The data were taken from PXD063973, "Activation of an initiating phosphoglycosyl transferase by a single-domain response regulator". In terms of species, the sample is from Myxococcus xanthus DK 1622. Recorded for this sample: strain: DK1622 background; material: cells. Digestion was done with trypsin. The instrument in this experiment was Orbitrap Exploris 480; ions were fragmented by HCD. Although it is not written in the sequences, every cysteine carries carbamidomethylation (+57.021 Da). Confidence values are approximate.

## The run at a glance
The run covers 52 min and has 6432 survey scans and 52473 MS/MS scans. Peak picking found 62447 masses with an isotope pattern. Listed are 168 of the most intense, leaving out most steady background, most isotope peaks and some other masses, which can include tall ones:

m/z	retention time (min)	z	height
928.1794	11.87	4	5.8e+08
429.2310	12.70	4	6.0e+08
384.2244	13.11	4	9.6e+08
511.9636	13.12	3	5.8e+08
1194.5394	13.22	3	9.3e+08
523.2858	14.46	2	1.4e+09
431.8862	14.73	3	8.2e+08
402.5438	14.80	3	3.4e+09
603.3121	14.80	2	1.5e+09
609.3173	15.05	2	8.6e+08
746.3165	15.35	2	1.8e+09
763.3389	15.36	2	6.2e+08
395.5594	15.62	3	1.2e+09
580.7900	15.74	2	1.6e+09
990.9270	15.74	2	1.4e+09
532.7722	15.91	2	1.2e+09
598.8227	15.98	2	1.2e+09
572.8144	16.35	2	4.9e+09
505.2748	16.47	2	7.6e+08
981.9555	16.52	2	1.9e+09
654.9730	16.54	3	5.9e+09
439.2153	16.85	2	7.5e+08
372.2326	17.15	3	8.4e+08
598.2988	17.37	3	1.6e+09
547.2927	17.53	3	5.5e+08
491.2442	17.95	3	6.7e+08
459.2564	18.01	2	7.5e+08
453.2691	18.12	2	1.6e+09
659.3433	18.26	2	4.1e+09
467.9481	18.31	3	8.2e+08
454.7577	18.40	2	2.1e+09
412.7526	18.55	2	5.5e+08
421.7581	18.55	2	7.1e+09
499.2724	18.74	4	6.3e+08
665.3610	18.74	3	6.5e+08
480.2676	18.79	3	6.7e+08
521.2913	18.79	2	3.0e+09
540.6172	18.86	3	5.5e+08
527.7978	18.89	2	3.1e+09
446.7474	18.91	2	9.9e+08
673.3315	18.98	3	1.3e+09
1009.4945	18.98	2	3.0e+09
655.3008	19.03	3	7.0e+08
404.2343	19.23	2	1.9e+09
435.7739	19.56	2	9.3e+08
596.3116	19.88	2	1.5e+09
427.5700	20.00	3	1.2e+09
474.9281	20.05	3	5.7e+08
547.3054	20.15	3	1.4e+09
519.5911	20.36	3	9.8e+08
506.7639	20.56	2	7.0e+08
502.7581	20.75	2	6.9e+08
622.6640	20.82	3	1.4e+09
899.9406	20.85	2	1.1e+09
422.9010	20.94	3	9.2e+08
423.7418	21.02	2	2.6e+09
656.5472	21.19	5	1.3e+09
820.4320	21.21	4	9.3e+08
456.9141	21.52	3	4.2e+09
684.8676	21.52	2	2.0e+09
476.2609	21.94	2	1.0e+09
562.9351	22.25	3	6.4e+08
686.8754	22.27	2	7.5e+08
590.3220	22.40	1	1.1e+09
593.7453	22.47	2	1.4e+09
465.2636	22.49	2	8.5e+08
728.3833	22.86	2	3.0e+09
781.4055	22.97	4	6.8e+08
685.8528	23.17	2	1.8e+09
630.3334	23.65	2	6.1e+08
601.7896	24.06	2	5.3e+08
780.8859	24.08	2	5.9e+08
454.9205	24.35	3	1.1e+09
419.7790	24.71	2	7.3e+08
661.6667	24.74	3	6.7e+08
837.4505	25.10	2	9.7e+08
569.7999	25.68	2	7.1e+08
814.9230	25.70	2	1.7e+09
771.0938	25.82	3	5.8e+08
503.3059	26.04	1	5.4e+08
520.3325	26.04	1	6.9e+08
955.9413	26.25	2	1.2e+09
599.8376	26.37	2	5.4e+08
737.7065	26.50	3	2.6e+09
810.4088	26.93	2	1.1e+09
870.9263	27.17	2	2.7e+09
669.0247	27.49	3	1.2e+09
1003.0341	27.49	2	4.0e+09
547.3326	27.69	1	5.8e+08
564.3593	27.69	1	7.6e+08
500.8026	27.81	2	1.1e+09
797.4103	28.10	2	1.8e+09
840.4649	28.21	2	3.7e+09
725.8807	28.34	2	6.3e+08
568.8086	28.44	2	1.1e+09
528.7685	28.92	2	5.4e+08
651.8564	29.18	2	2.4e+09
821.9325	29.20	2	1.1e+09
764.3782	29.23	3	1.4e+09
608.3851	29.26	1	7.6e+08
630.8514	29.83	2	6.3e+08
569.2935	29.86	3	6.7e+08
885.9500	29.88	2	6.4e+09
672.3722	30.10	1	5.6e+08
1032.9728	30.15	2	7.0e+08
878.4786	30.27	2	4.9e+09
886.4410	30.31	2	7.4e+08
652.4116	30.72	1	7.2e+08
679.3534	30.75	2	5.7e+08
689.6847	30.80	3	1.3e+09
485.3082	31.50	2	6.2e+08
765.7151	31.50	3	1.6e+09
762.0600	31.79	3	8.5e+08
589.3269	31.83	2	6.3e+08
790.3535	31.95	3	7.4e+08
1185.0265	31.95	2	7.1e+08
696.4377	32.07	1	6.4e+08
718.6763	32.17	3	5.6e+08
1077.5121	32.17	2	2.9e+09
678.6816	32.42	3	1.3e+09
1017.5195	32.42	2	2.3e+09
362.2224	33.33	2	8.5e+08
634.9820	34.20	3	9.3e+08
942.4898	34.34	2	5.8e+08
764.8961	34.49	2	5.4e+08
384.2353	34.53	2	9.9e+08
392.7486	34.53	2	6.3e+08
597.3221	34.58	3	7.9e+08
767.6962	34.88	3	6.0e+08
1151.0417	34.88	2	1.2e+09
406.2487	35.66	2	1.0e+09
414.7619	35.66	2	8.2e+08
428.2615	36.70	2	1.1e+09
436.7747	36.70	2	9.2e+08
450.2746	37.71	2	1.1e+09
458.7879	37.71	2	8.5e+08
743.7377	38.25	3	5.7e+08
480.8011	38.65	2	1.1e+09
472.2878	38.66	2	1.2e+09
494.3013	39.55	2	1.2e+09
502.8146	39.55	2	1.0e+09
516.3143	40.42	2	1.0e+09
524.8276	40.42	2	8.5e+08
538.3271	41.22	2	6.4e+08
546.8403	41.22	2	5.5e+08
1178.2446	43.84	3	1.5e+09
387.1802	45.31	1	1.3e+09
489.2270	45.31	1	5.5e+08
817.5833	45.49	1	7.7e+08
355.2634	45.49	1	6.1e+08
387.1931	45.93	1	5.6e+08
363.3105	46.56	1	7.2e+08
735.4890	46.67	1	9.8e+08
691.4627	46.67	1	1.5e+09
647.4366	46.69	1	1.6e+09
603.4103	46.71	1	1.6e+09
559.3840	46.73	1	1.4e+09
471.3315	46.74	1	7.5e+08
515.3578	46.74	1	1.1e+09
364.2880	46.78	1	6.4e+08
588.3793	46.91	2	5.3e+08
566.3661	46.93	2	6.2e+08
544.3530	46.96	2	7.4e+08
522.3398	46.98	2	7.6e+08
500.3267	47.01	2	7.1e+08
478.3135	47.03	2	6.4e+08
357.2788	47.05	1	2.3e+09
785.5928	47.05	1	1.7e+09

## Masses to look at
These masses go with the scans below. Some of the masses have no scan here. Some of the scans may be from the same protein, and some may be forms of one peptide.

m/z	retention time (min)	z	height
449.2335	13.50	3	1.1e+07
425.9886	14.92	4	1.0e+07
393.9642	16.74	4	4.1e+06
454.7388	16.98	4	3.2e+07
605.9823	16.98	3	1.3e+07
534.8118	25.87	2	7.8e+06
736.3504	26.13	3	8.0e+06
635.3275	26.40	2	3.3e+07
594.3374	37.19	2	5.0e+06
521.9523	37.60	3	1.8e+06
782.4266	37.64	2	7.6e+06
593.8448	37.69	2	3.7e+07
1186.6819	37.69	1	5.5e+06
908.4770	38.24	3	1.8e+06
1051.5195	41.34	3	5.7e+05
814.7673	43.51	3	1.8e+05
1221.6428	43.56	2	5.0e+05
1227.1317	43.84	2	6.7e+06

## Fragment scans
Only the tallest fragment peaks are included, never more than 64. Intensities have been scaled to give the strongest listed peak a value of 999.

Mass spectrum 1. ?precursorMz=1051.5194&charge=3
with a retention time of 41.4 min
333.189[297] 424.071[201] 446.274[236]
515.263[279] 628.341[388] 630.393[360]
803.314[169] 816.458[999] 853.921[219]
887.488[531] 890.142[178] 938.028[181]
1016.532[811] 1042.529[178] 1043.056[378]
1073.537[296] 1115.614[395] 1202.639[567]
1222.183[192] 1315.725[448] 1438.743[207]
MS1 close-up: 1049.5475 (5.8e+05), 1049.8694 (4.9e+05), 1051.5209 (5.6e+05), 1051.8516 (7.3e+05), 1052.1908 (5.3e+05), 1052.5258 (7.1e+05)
Assignment: IQCLLGSTAEGSAEYDAALSVEAGEALLSAR
Reliability: 0.90
Source protein: Polyketide synthase type I (MXAN_3462, Q1D6R4)
Ions assigned: 333.189: y3, 446.274: y4, 515.263: b4, 628.341: b5, 630.393: y6, 816.458: y8, 887.488: y9, 1016.532: y10, 1073.537: b10, 1115.614: y11, 1202.639: y12, 1315.725: y13

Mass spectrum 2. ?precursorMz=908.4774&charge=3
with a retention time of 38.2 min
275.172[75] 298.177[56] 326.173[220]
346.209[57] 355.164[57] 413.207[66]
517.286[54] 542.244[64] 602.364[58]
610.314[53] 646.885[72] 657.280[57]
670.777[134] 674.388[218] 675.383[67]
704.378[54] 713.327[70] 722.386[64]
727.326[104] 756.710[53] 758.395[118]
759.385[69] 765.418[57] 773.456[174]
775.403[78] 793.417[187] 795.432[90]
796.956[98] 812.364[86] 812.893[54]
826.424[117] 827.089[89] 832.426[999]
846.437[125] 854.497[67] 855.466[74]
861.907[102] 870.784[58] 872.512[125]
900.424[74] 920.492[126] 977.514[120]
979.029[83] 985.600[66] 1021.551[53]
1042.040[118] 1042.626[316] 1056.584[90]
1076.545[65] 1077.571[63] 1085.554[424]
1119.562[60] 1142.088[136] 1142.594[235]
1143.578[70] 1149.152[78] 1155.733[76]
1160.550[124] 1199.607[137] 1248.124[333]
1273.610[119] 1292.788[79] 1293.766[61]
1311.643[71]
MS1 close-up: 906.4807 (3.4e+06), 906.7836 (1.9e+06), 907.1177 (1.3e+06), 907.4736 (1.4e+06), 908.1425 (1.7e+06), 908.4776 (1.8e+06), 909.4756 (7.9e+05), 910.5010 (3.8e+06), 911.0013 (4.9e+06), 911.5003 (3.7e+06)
Assignment: LLPDISEDMDATQHLGLVVGSALAQK via the M+2 peak
Reliability: 0.99
Source protein: Polyketide synthase type I (MXAN_3462, Q1D6R4)
Ions assigned: 275.172: y2, 326.173: internal LPD, 346.209: y3, 413.207: internal PDIS, 542.244: internal PDISE, 646.885: y13^2, 674.388: y7, 773.456: y8, 796.956: y16^2, 832.426: y24^3, 854.497: y9-H2O, 872.512: y9, 977.514: y19^2, 985.600: y10, 1042.040: y20^2, 1042.626: y11, 1076.545: y21-H2O^2, 1085.554: y21^2, 1142.088: y22^2, 1142.594: y22^2 iso1, 1199.607: y23^2, 1248.124: y24^2, 1292.788: y13

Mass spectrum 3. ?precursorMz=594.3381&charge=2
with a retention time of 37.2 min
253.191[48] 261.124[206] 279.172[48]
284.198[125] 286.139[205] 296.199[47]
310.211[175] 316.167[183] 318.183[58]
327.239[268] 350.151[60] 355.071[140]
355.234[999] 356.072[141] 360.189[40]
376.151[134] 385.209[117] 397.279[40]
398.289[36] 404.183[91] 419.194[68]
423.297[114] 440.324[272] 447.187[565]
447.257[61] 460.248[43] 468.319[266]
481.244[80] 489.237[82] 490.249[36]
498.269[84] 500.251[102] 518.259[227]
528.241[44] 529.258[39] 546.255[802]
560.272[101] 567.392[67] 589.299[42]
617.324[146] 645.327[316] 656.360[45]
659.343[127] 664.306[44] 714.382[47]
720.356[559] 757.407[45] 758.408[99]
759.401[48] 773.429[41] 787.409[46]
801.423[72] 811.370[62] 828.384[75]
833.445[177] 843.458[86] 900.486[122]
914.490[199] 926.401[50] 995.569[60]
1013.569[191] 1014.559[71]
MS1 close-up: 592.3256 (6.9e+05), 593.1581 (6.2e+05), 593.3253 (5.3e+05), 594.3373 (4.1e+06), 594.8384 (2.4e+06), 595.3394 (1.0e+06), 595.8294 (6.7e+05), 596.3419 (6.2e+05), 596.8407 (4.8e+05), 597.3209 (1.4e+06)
Assignment: GIALLPYN[Deamidated]AVVG
Reliability: 0.95
Source protein: Small ribosomal subunit protein bS18 (rpsR, Q1D290)
Ions assigned: 286.139: internal N[Deamidated]AV, 327.239: a4, 355.234: b4, 376.151: internal PYN[Deamidated], 385.209: internal N[Deamidated]AVV, 440.324: a5, 447.187: internal PYN[Deamidated]A, 460.248: y5, 468.319: b5, 489.237: internal LPYN[Deamidated], 546.255: internal PYN[Deamidated]AV, 645.327: internal PYN[Deamidated]AVV, 720.356: y7, 833.445: y8, 843.458: b8, 914.490: b9, 995.569: b10-H2O, 1013.569: b10

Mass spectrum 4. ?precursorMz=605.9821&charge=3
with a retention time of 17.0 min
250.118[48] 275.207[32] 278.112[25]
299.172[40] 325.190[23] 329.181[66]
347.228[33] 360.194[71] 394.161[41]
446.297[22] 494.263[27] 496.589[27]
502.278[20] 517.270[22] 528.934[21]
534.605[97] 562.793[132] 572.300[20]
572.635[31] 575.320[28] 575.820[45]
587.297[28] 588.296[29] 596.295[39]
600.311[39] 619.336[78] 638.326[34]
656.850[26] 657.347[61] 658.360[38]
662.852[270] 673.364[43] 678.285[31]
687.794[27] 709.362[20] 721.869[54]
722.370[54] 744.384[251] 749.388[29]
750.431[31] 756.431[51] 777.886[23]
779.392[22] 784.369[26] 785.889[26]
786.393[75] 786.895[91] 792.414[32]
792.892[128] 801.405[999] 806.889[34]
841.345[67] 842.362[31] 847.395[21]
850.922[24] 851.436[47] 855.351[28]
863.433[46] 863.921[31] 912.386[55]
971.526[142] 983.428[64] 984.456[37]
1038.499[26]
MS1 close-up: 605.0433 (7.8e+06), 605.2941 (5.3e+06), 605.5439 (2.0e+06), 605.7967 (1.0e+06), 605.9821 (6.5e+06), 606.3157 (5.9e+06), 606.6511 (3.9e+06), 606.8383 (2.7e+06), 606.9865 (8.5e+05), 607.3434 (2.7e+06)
Assignment: TINYSIHVTEERPTR
Reliability: 0.99
Source protein: Cyclase/dehydrase (MXAN_4454, Q1D3Z8)
Ions assigned: 250.118: internal NY-CO, 278.112: internal NY, 329.181: b3, 494.263: y8^2, 496.589: y12^3, 534.605: y13^3, 562.793: y9^2, 572.300: y14^3, 572.635: y14^3 iso1, 600.311: p-NH3^3, 619.336: y10^2, 658.360: y5, 662.852: y11^2, 722.370: b12^2, 744.384: y12^2, 792.892: y13-NH3^2, 801.405: y13^2

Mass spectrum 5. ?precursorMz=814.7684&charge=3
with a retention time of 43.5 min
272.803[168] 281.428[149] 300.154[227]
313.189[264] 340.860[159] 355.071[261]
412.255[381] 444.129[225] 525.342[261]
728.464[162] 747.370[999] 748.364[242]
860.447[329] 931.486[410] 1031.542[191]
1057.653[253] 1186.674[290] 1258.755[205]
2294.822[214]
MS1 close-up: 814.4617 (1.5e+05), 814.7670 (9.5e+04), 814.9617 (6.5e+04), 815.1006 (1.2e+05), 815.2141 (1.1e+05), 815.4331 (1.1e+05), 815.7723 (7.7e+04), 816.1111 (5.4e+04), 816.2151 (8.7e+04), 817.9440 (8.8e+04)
Assignment: ALQVLPDDFGTLAAVALGESEAVR
Reliability: 0.90
Source protein: Polyketide synthase type I (MXAN_3462, Q1D6R4)
Ions assigned: 300.154: internal LGE, 313.189: b3, 412.255: b4, 525.342: b5, 747.370: y7, 860.447: y8, 931.486: y9

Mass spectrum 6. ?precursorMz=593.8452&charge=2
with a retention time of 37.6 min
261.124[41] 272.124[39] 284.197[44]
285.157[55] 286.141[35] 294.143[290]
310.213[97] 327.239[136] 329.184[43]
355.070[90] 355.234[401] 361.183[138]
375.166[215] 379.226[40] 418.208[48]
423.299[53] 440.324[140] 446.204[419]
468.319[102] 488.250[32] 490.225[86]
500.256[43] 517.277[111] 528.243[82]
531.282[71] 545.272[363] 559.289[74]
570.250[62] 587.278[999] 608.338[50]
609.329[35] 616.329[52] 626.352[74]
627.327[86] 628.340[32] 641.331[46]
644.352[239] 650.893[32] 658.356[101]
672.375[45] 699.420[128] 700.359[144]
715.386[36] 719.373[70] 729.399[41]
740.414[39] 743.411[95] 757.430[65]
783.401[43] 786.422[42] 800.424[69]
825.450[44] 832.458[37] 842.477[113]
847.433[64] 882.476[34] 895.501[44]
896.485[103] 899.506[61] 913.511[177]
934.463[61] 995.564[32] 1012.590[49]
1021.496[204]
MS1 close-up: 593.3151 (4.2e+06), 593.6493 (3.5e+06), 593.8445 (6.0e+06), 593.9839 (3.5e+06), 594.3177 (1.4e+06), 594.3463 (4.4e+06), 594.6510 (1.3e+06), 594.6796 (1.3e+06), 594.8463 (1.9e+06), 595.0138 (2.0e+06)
Against scan 3, the neutral mass is about 0.99 Da lighter. The peaks in common include scan 3's b4 and b5. Shifted by that mass: scan 3's b8 to 842.477, b9 to 913.511, b10 to 1012.590, y7 to 719.373, y8 to 832.458.
Assignment: GIALLPYNAVVG
Reliability: 0.90
Source protein: Small ribosomal subunit protein bS18 (rpsR, Q1D290)
Ions assigned: 327.239: a4, 355.234: b4, 440.324: a5, 468.319: b5, 719.373: y7, 825.450: b8-NH3, 832.458: y8, 842.477: b8, 895.501: b9-H2O, 896.485: b9-NH3, 913.511: b9, 995.564: b10-NH3, 1012.590: b10
Likely co-fragmented peptide: TTTLNIISSFIPEGER, 3+, precursor 593.32. Ions: 361.183: y3, 490.225: y4, 587.278: y5, 700.359: y6, 847.433: y7, 934.463: y8, 1021.496: y9

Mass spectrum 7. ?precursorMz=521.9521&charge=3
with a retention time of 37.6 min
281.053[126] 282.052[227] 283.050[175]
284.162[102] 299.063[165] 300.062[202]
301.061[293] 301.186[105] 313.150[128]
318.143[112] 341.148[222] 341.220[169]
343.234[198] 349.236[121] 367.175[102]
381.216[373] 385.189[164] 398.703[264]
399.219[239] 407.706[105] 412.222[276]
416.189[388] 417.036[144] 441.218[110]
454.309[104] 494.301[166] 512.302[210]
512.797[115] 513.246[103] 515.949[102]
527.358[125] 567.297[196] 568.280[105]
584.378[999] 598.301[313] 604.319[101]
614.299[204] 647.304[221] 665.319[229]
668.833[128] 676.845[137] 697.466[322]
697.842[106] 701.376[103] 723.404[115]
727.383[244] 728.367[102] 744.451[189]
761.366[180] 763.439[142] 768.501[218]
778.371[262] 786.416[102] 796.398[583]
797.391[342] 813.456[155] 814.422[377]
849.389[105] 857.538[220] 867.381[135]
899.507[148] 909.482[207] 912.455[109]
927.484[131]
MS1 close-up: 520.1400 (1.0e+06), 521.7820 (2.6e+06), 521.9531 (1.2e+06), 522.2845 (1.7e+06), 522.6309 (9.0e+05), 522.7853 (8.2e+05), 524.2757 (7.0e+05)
Assignment: ATYTVEMALGALVPK
Reliability: 0.90
Source protein: Cyclase/dehydrase (MXAN_4454, Q1D3Z8)
Ions assigned: 318.143: b3-H2O, 341.220: internal GALV, 343.234: y3, 349.236: y7^2, 515.949: p-H2O^3, 527.358: y5, 584.378: y6, 647.304: b6-H2O, 665.319: b6, 697.466: y7, 768.501: y8, 849.389: b8-H2O, 867.381: b8

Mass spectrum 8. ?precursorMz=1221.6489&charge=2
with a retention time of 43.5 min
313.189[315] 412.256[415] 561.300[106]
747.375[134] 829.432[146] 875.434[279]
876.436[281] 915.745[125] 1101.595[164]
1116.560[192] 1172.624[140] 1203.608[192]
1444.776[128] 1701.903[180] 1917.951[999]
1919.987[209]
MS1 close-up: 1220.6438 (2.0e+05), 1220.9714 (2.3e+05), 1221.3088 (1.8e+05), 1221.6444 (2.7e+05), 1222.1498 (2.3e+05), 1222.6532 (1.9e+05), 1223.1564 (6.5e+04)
The same neutral mass as scan 5, at another charge and at about the same time. The peaks in common include scan 5's b3, b4 and y7.
Assignment: ALQVLPDDFGTLAAVALGESEAVR
Reliability: 0.90
Source protein: Polyketide synthase type I (MXAN_3462, Q1D6R4)
Ions assigned: 313.189: b3, 412.256: b4, 561.300: y5, 747.375: y7, 1101.595: y11, 1172.624: y12, 1917.951: y19

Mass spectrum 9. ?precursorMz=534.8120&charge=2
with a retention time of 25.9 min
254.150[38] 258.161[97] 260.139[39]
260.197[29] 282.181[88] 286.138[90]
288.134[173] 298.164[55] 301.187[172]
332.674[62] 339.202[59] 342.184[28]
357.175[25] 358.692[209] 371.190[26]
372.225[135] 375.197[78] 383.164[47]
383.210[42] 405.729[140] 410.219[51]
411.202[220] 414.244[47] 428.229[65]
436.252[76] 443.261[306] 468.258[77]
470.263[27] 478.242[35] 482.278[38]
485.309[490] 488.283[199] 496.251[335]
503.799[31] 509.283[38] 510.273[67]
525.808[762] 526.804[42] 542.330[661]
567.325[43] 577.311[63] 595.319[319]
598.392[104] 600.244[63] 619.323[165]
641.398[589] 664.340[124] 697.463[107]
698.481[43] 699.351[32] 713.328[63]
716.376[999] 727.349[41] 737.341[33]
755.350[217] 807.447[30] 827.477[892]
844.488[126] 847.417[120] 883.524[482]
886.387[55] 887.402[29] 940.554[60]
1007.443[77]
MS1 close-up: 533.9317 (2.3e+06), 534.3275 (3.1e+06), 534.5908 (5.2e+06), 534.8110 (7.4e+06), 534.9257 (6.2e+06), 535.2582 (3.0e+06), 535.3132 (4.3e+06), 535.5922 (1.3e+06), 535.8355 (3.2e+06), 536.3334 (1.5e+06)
Assignment: QLWVVAAGPK
Reliability: 0.99
Source protein: 3-hydroxyisobutyrate dehydrogenase family protein (MXAN_4748, Q1D363)
Ions assigned: 301.187: y3, 372.225: y4, 405.729: y8-NH3^2, 410.219: b3-H2O, 411.202: b3-NH3, 414.244: y8^2, 428.229: b3, 443.261: y5, 509.283: b4-H2O, 510.273: b4-NH3, 525.808: p-H2O^2, 542.330: y6, 641.398: y7, 807.447: b8-H2O, 827.477: y8, 940.554: y9
Likely co-fragmented peptide: HTSGIVCMPMLAER, 3+, precursor 534.59. Ions: 375.197: y3, 383.164: b4, 488.283: y4, 496.251: b5, 595.319: b6, 619.323: y5, 716.376: y6, 755.350: b7, 847.417: y7, 886.387: b8, 1007.443: y8

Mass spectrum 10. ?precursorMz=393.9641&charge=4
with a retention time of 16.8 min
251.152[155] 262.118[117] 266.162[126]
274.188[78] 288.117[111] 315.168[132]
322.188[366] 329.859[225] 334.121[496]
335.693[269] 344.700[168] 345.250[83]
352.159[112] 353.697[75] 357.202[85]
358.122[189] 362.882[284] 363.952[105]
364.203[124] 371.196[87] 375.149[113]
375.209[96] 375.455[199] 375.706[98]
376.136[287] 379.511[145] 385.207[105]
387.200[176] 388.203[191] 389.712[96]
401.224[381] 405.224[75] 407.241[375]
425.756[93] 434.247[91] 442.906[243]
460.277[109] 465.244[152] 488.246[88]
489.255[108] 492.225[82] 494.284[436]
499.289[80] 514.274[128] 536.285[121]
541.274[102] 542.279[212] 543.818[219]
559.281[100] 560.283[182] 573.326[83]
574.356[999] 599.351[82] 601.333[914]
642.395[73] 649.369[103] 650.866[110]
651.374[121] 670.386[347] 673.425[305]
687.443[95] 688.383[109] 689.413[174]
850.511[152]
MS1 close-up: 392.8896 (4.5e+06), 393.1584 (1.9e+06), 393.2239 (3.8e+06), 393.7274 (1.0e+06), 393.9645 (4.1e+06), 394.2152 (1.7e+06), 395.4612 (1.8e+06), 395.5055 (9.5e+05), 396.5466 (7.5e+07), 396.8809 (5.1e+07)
Assignment: GNTVDVHYKVDVVK
Reliability: 0.99
Source protein: Cyclase/dehydrase (MXAN_4454, Q1D3Z8)
Ions assigned: 315.168: internal NTV, 329.859: y8^3, 345.250: y3, 352.159: internal DVH, 362.882: y9^3, 389.712: p-NH3^4, 401.224: y10^3, 425.756: y7^2, 434.247: y11^3, 460.277: y4, 494.284: y8^2, 543.818: y9^2, 601.333: y10^2, 650.866: y11^2, 687.443: y6, 850.511: y7
Likely co-fragmented peptide: HVIGPIATPDR, 3+, precursor 392.56. Ions: 387.200: y3, 407.241: b4, 488.246: y4, 559.281: y5

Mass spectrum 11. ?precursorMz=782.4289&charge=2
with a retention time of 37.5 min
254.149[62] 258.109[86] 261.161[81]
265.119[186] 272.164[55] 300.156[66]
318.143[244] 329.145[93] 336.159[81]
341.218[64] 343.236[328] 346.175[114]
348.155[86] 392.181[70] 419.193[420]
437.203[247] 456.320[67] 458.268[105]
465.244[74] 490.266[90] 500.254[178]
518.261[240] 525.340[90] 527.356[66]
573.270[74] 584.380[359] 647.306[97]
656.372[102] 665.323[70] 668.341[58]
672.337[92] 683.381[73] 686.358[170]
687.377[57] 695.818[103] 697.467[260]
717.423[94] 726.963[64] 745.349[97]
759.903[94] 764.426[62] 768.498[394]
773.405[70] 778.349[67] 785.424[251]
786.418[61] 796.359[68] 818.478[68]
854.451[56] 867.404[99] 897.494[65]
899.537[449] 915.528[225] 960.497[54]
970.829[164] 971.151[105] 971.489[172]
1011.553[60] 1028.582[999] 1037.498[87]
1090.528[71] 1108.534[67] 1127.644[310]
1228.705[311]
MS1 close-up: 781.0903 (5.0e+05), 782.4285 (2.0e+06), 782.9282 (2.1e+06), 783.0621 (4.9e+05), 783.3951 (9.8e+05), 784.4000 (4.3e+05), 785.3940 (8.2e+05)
The same neutral mass as scan 7, at another charge and at about the same time. The peaks in common include scan 7's b6, y3, y5, y6, y7 and y8.
Assignment: ATYTVEMALGALVPK
Reliability: 0.99
Source protein: Cyclase/dehydrase (MXAN_4454, Q1D3Z8)
Ions assigned: 265.119: internal TY, 318.143: b3-H2O, 336.159: b3, 341.218: internal GALV, 343.236: y3, 419.193: b4-H2O, 437.203: b4, 456.320: y4, 518.261: b5-H2O, 527.356: y5, 584.380: y6, 647.306: b6-H2O, 665.323: b6, 687.377: y13-H2O^2, 697.467: y7, 768.498: y8, 778.349: b7-H2O, 796.359: b7, 867.404: b8, 899.537: y9, 1011.553: y10-NH3, 1028.582: y10, 1037.498: b10, 1090.528: b11-H2O, 1108.534: b11, 1127.644: y11, 1228.705: y12

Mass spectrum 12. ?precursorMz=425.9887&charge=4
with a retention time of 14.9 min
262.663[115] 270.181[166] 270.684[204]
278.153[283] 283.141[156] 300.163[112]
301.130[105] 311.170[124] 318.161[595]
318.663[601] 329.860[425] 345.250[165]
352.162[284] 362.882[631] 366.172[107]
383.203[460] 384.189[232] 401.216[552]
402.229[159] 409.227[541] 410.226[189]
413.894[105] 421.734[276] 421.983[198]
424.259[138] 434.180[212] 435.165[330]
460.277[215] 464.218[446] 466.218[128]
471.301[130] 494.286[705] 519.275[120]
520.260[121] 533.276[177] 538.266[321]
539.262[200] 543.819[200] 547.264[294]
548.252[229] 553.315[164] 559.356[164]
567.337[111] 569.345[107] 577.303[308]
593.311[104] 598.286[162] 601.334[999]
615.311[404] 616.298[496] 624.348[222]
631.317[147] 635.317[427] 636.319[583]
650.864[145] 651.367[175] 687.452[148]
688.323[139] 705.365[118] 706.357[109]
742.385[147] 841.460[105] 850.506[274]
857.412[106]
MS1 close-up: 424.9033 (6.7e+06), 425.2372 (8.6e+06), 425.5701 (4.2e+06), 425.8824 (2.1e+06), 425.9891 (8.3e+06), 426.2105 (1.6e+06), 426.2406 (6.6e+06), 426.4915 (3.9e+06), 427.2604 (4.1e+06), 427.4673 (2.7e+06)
Against scan 10, this peptide measures about 128.10 Da heavier. The peaks in common include that scan's y4, y7, y8^2, y8^3, y9^2, y9^3, y10^2 and y11^2.
Assignment: KGNTVDVHYKVDVVK
Reliability: 0.99
Source protein: Cyclase/dehydrase (MXAN_4454, Q1D3Z8)
Ions assigned: 283.141: b3-NH3, 329.860: y8^3, 345.250: y3, 352.162: internal DVH, 362.882: y9^3, 383.203: b4-H2O, 384.189: b4-NH3, 401.216: b4, 421.734: p-NH3^4, 421.983: p-NH3^4 iso1, 460.277: y4, 494.286: y8^2, 543.819: y9^2, 598.286: b6-NH3, 601.334: y10^2, 615.311: b6, 650.864: y11^2, 651.367: y11^2 iso1, 850.506: y7

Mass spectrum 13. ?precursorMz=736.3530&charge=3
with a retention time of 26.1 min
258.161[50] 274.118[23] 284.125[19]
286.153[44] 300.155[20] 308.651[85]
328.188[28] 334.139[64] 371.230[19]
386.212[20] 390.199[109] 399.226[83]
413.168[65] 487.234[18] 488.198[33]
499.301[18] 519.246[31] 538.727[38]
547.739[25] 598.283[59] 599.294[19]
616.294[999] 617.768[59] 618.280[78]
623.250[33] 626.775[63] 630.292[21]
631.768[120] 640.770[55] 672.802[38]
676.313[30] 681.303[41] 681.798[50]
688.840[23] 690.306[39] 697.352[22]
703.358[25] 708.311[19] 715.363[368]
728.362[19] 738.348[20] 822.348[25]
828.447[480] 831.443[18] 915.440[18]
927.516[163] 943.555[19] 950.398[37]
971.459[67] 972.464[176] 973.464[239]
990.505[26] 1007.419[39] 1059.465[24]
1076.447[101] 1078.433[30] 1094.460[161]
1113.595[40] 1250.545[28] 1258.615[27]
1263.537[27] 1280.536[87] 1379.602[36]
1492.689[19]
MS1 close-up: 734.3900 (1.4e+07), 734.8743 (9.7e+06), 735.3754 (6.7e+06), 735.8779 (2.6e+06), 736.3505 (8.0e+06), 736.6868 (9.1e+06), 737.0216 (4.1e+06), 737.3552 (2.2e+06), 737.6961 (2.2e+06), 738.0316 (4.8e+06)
Assignment: GEFMKDNQGSWVLVPEGEGK
Reliability: 0.99
Source protein: Cyclase/dehydrase (MXAN_4454, Q1D3Z8)
Ions assigned: 258.161: internal WV-CO, 274.118: internal SW, 284.125: internal PEG, 286.153: internal WV, 308.651: y6^2, 334.139: b3, 390.199: y4, 413.168: internal PEGE, 519.246: y5, 538.727: b10-H2O^2, 547.739: b10^2, 598.283: y6-H2O, 616.294: y6, 631.768: b11-H2O^2, 640.770: b11^2, 681.303: b12-H2O^2, 681.798: b12-NH3^2, 690.306: b12^2, 697.352: y7-H2O, 708.311: b6, 715.363: y7, 822.348: b7, 828.447: y8, 927.516: y9, 950.398: b8, 1007.419: b9, 1076.447: b10-H2O, 1094.460: b10, 1113.595: y10, 1280.536: b11, 1379.602: b12, 1492.689: b13

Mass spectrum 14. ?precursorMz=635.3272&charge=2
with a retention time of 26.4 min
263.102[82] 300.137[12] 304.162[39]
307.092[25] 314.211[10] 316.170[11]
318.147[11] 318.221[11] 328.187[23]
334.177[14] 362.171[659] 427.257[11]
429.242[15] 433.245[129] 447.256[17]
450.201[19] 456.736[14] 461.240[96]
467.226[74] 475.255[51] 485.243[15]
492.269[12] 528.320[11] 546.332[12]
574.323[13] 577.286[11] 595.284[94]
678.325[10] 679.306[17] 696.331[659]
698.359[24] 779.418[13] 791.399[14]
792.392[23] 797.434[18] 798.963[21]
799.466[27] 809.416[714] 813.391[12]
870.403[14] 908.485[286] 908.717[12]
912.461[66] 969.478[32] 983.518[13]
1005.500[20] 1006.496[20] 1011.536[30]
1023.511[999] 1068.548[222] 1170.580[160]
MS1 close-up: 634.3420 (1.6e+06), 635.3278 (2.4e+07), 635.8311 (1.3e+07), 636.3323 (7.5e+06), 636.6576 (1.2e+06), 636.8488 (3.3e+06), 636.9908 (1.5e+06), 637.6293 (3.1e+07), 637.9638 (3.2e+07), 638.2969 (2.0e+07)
Assignment: VFDVITQYER
Reliability: 0.99
Source protein: Cyclase/dehydrase (MXAN_4454, Q1D3Z8)
Ions assigned: 263.102: internal FD, 304.162: y2, 328.187: internal DVI, 334.177: a3, 362.171: b3, 433.245: a4, 450.201: y3-NH3, 461.240: b4, 467.226: y3, 475.255: internal FDVI, 546.332: a5, 574.323: b5, 577.286: y9-NH3^2, 595.284: y4, 678.325: y5-H2O, 679.306: y5-NH3, 696.331: y5, 791.399: y6-H2O, 792.392: y6-NH3, 809.416: y6, 908.485: y7, 1005.500: y8-H2O, 1006.496: y8-H2O iso1, 1023.511: y8, 1170.580: y9

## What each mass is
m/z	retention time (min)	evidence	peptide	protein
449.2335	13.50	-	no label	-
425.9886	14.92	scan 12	KGNTVDVHYKVDVVK	Cyclase/dehydrase (Q1D3Z8)
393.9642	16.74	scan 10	GNTVDVHYKVDVVK	Cyclase/dehydrase (Q1D3Z8)
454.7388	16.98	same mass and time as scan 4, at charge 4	TINYSIHVTEERPTR	Cyclase/dehydrase (Q1D3Z8)
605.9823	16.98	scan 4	TINYSIHVTEERPTR	Cyclase/dehydrase (Q1D3Z8)
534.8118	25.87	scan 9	QLWVVAAGPK	3-hydroxyisobutyrate dehydrogenase family protein (Q1D363)
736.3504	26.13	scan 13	GEFMKDNQGSWVLVPEGEGK	Cyclase/dehydrase (Q1D3Z8)
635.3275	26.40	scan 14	VFDVITQYER	Cyclase/dehydrase (Q1D3Z8)
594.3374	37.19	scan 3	GIALLPYN[Deamidated]AVVG	rpsR
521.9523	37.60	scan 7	ATYTVEMALGALVPK	Cyclase/dehydrase (Q1D3Z8)
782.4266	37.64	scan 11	ATYTVEMALGALVPK	Cyclase/dehydrase (Q1D3Z8)
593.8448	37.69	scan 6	GIALLPYNAVVG	rpsR
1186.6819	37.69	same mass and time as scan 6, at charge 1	GIALLPYNAVVG	rpsR
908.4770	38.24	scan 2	LLPDISEDMDATQHLGLVVGSALAQK via the M+2 peak	Polyketide synthase type I (Q1D6R4)
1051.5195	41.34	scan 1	IQCLLGSTAEGSAEYDAALSVEAGEALLSAR	Polyketide synthase type I (Q1D6R4)
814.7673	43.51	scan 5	ALQVLPDDFGTLAAVALGESEAVR	Polyketide synthase type I (Q1D6R4)
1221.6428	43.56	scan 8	ALQVLPDDFGTLAAVALGESEAVR	Polyketide synthase type I (Q1D6R4)
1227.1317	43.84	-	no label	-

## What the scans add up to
- Scans 1, 2, 5 and 8: 3 peptides of Polyketide synthase type I (MXAN_3462, Q1D6R4). These scans cover residues 334-357, 651-681 and 1045-1070 of its 2216 residues.
- Scans 4, 7, 10, 11, 12, 13 and 14: 6 peptides of Cyclase/dehydrase (MXAN_4454, Q1D3Z8). These scans cover residues 17-26, 43-72, 80-99 and 102-116 of its 141 residues.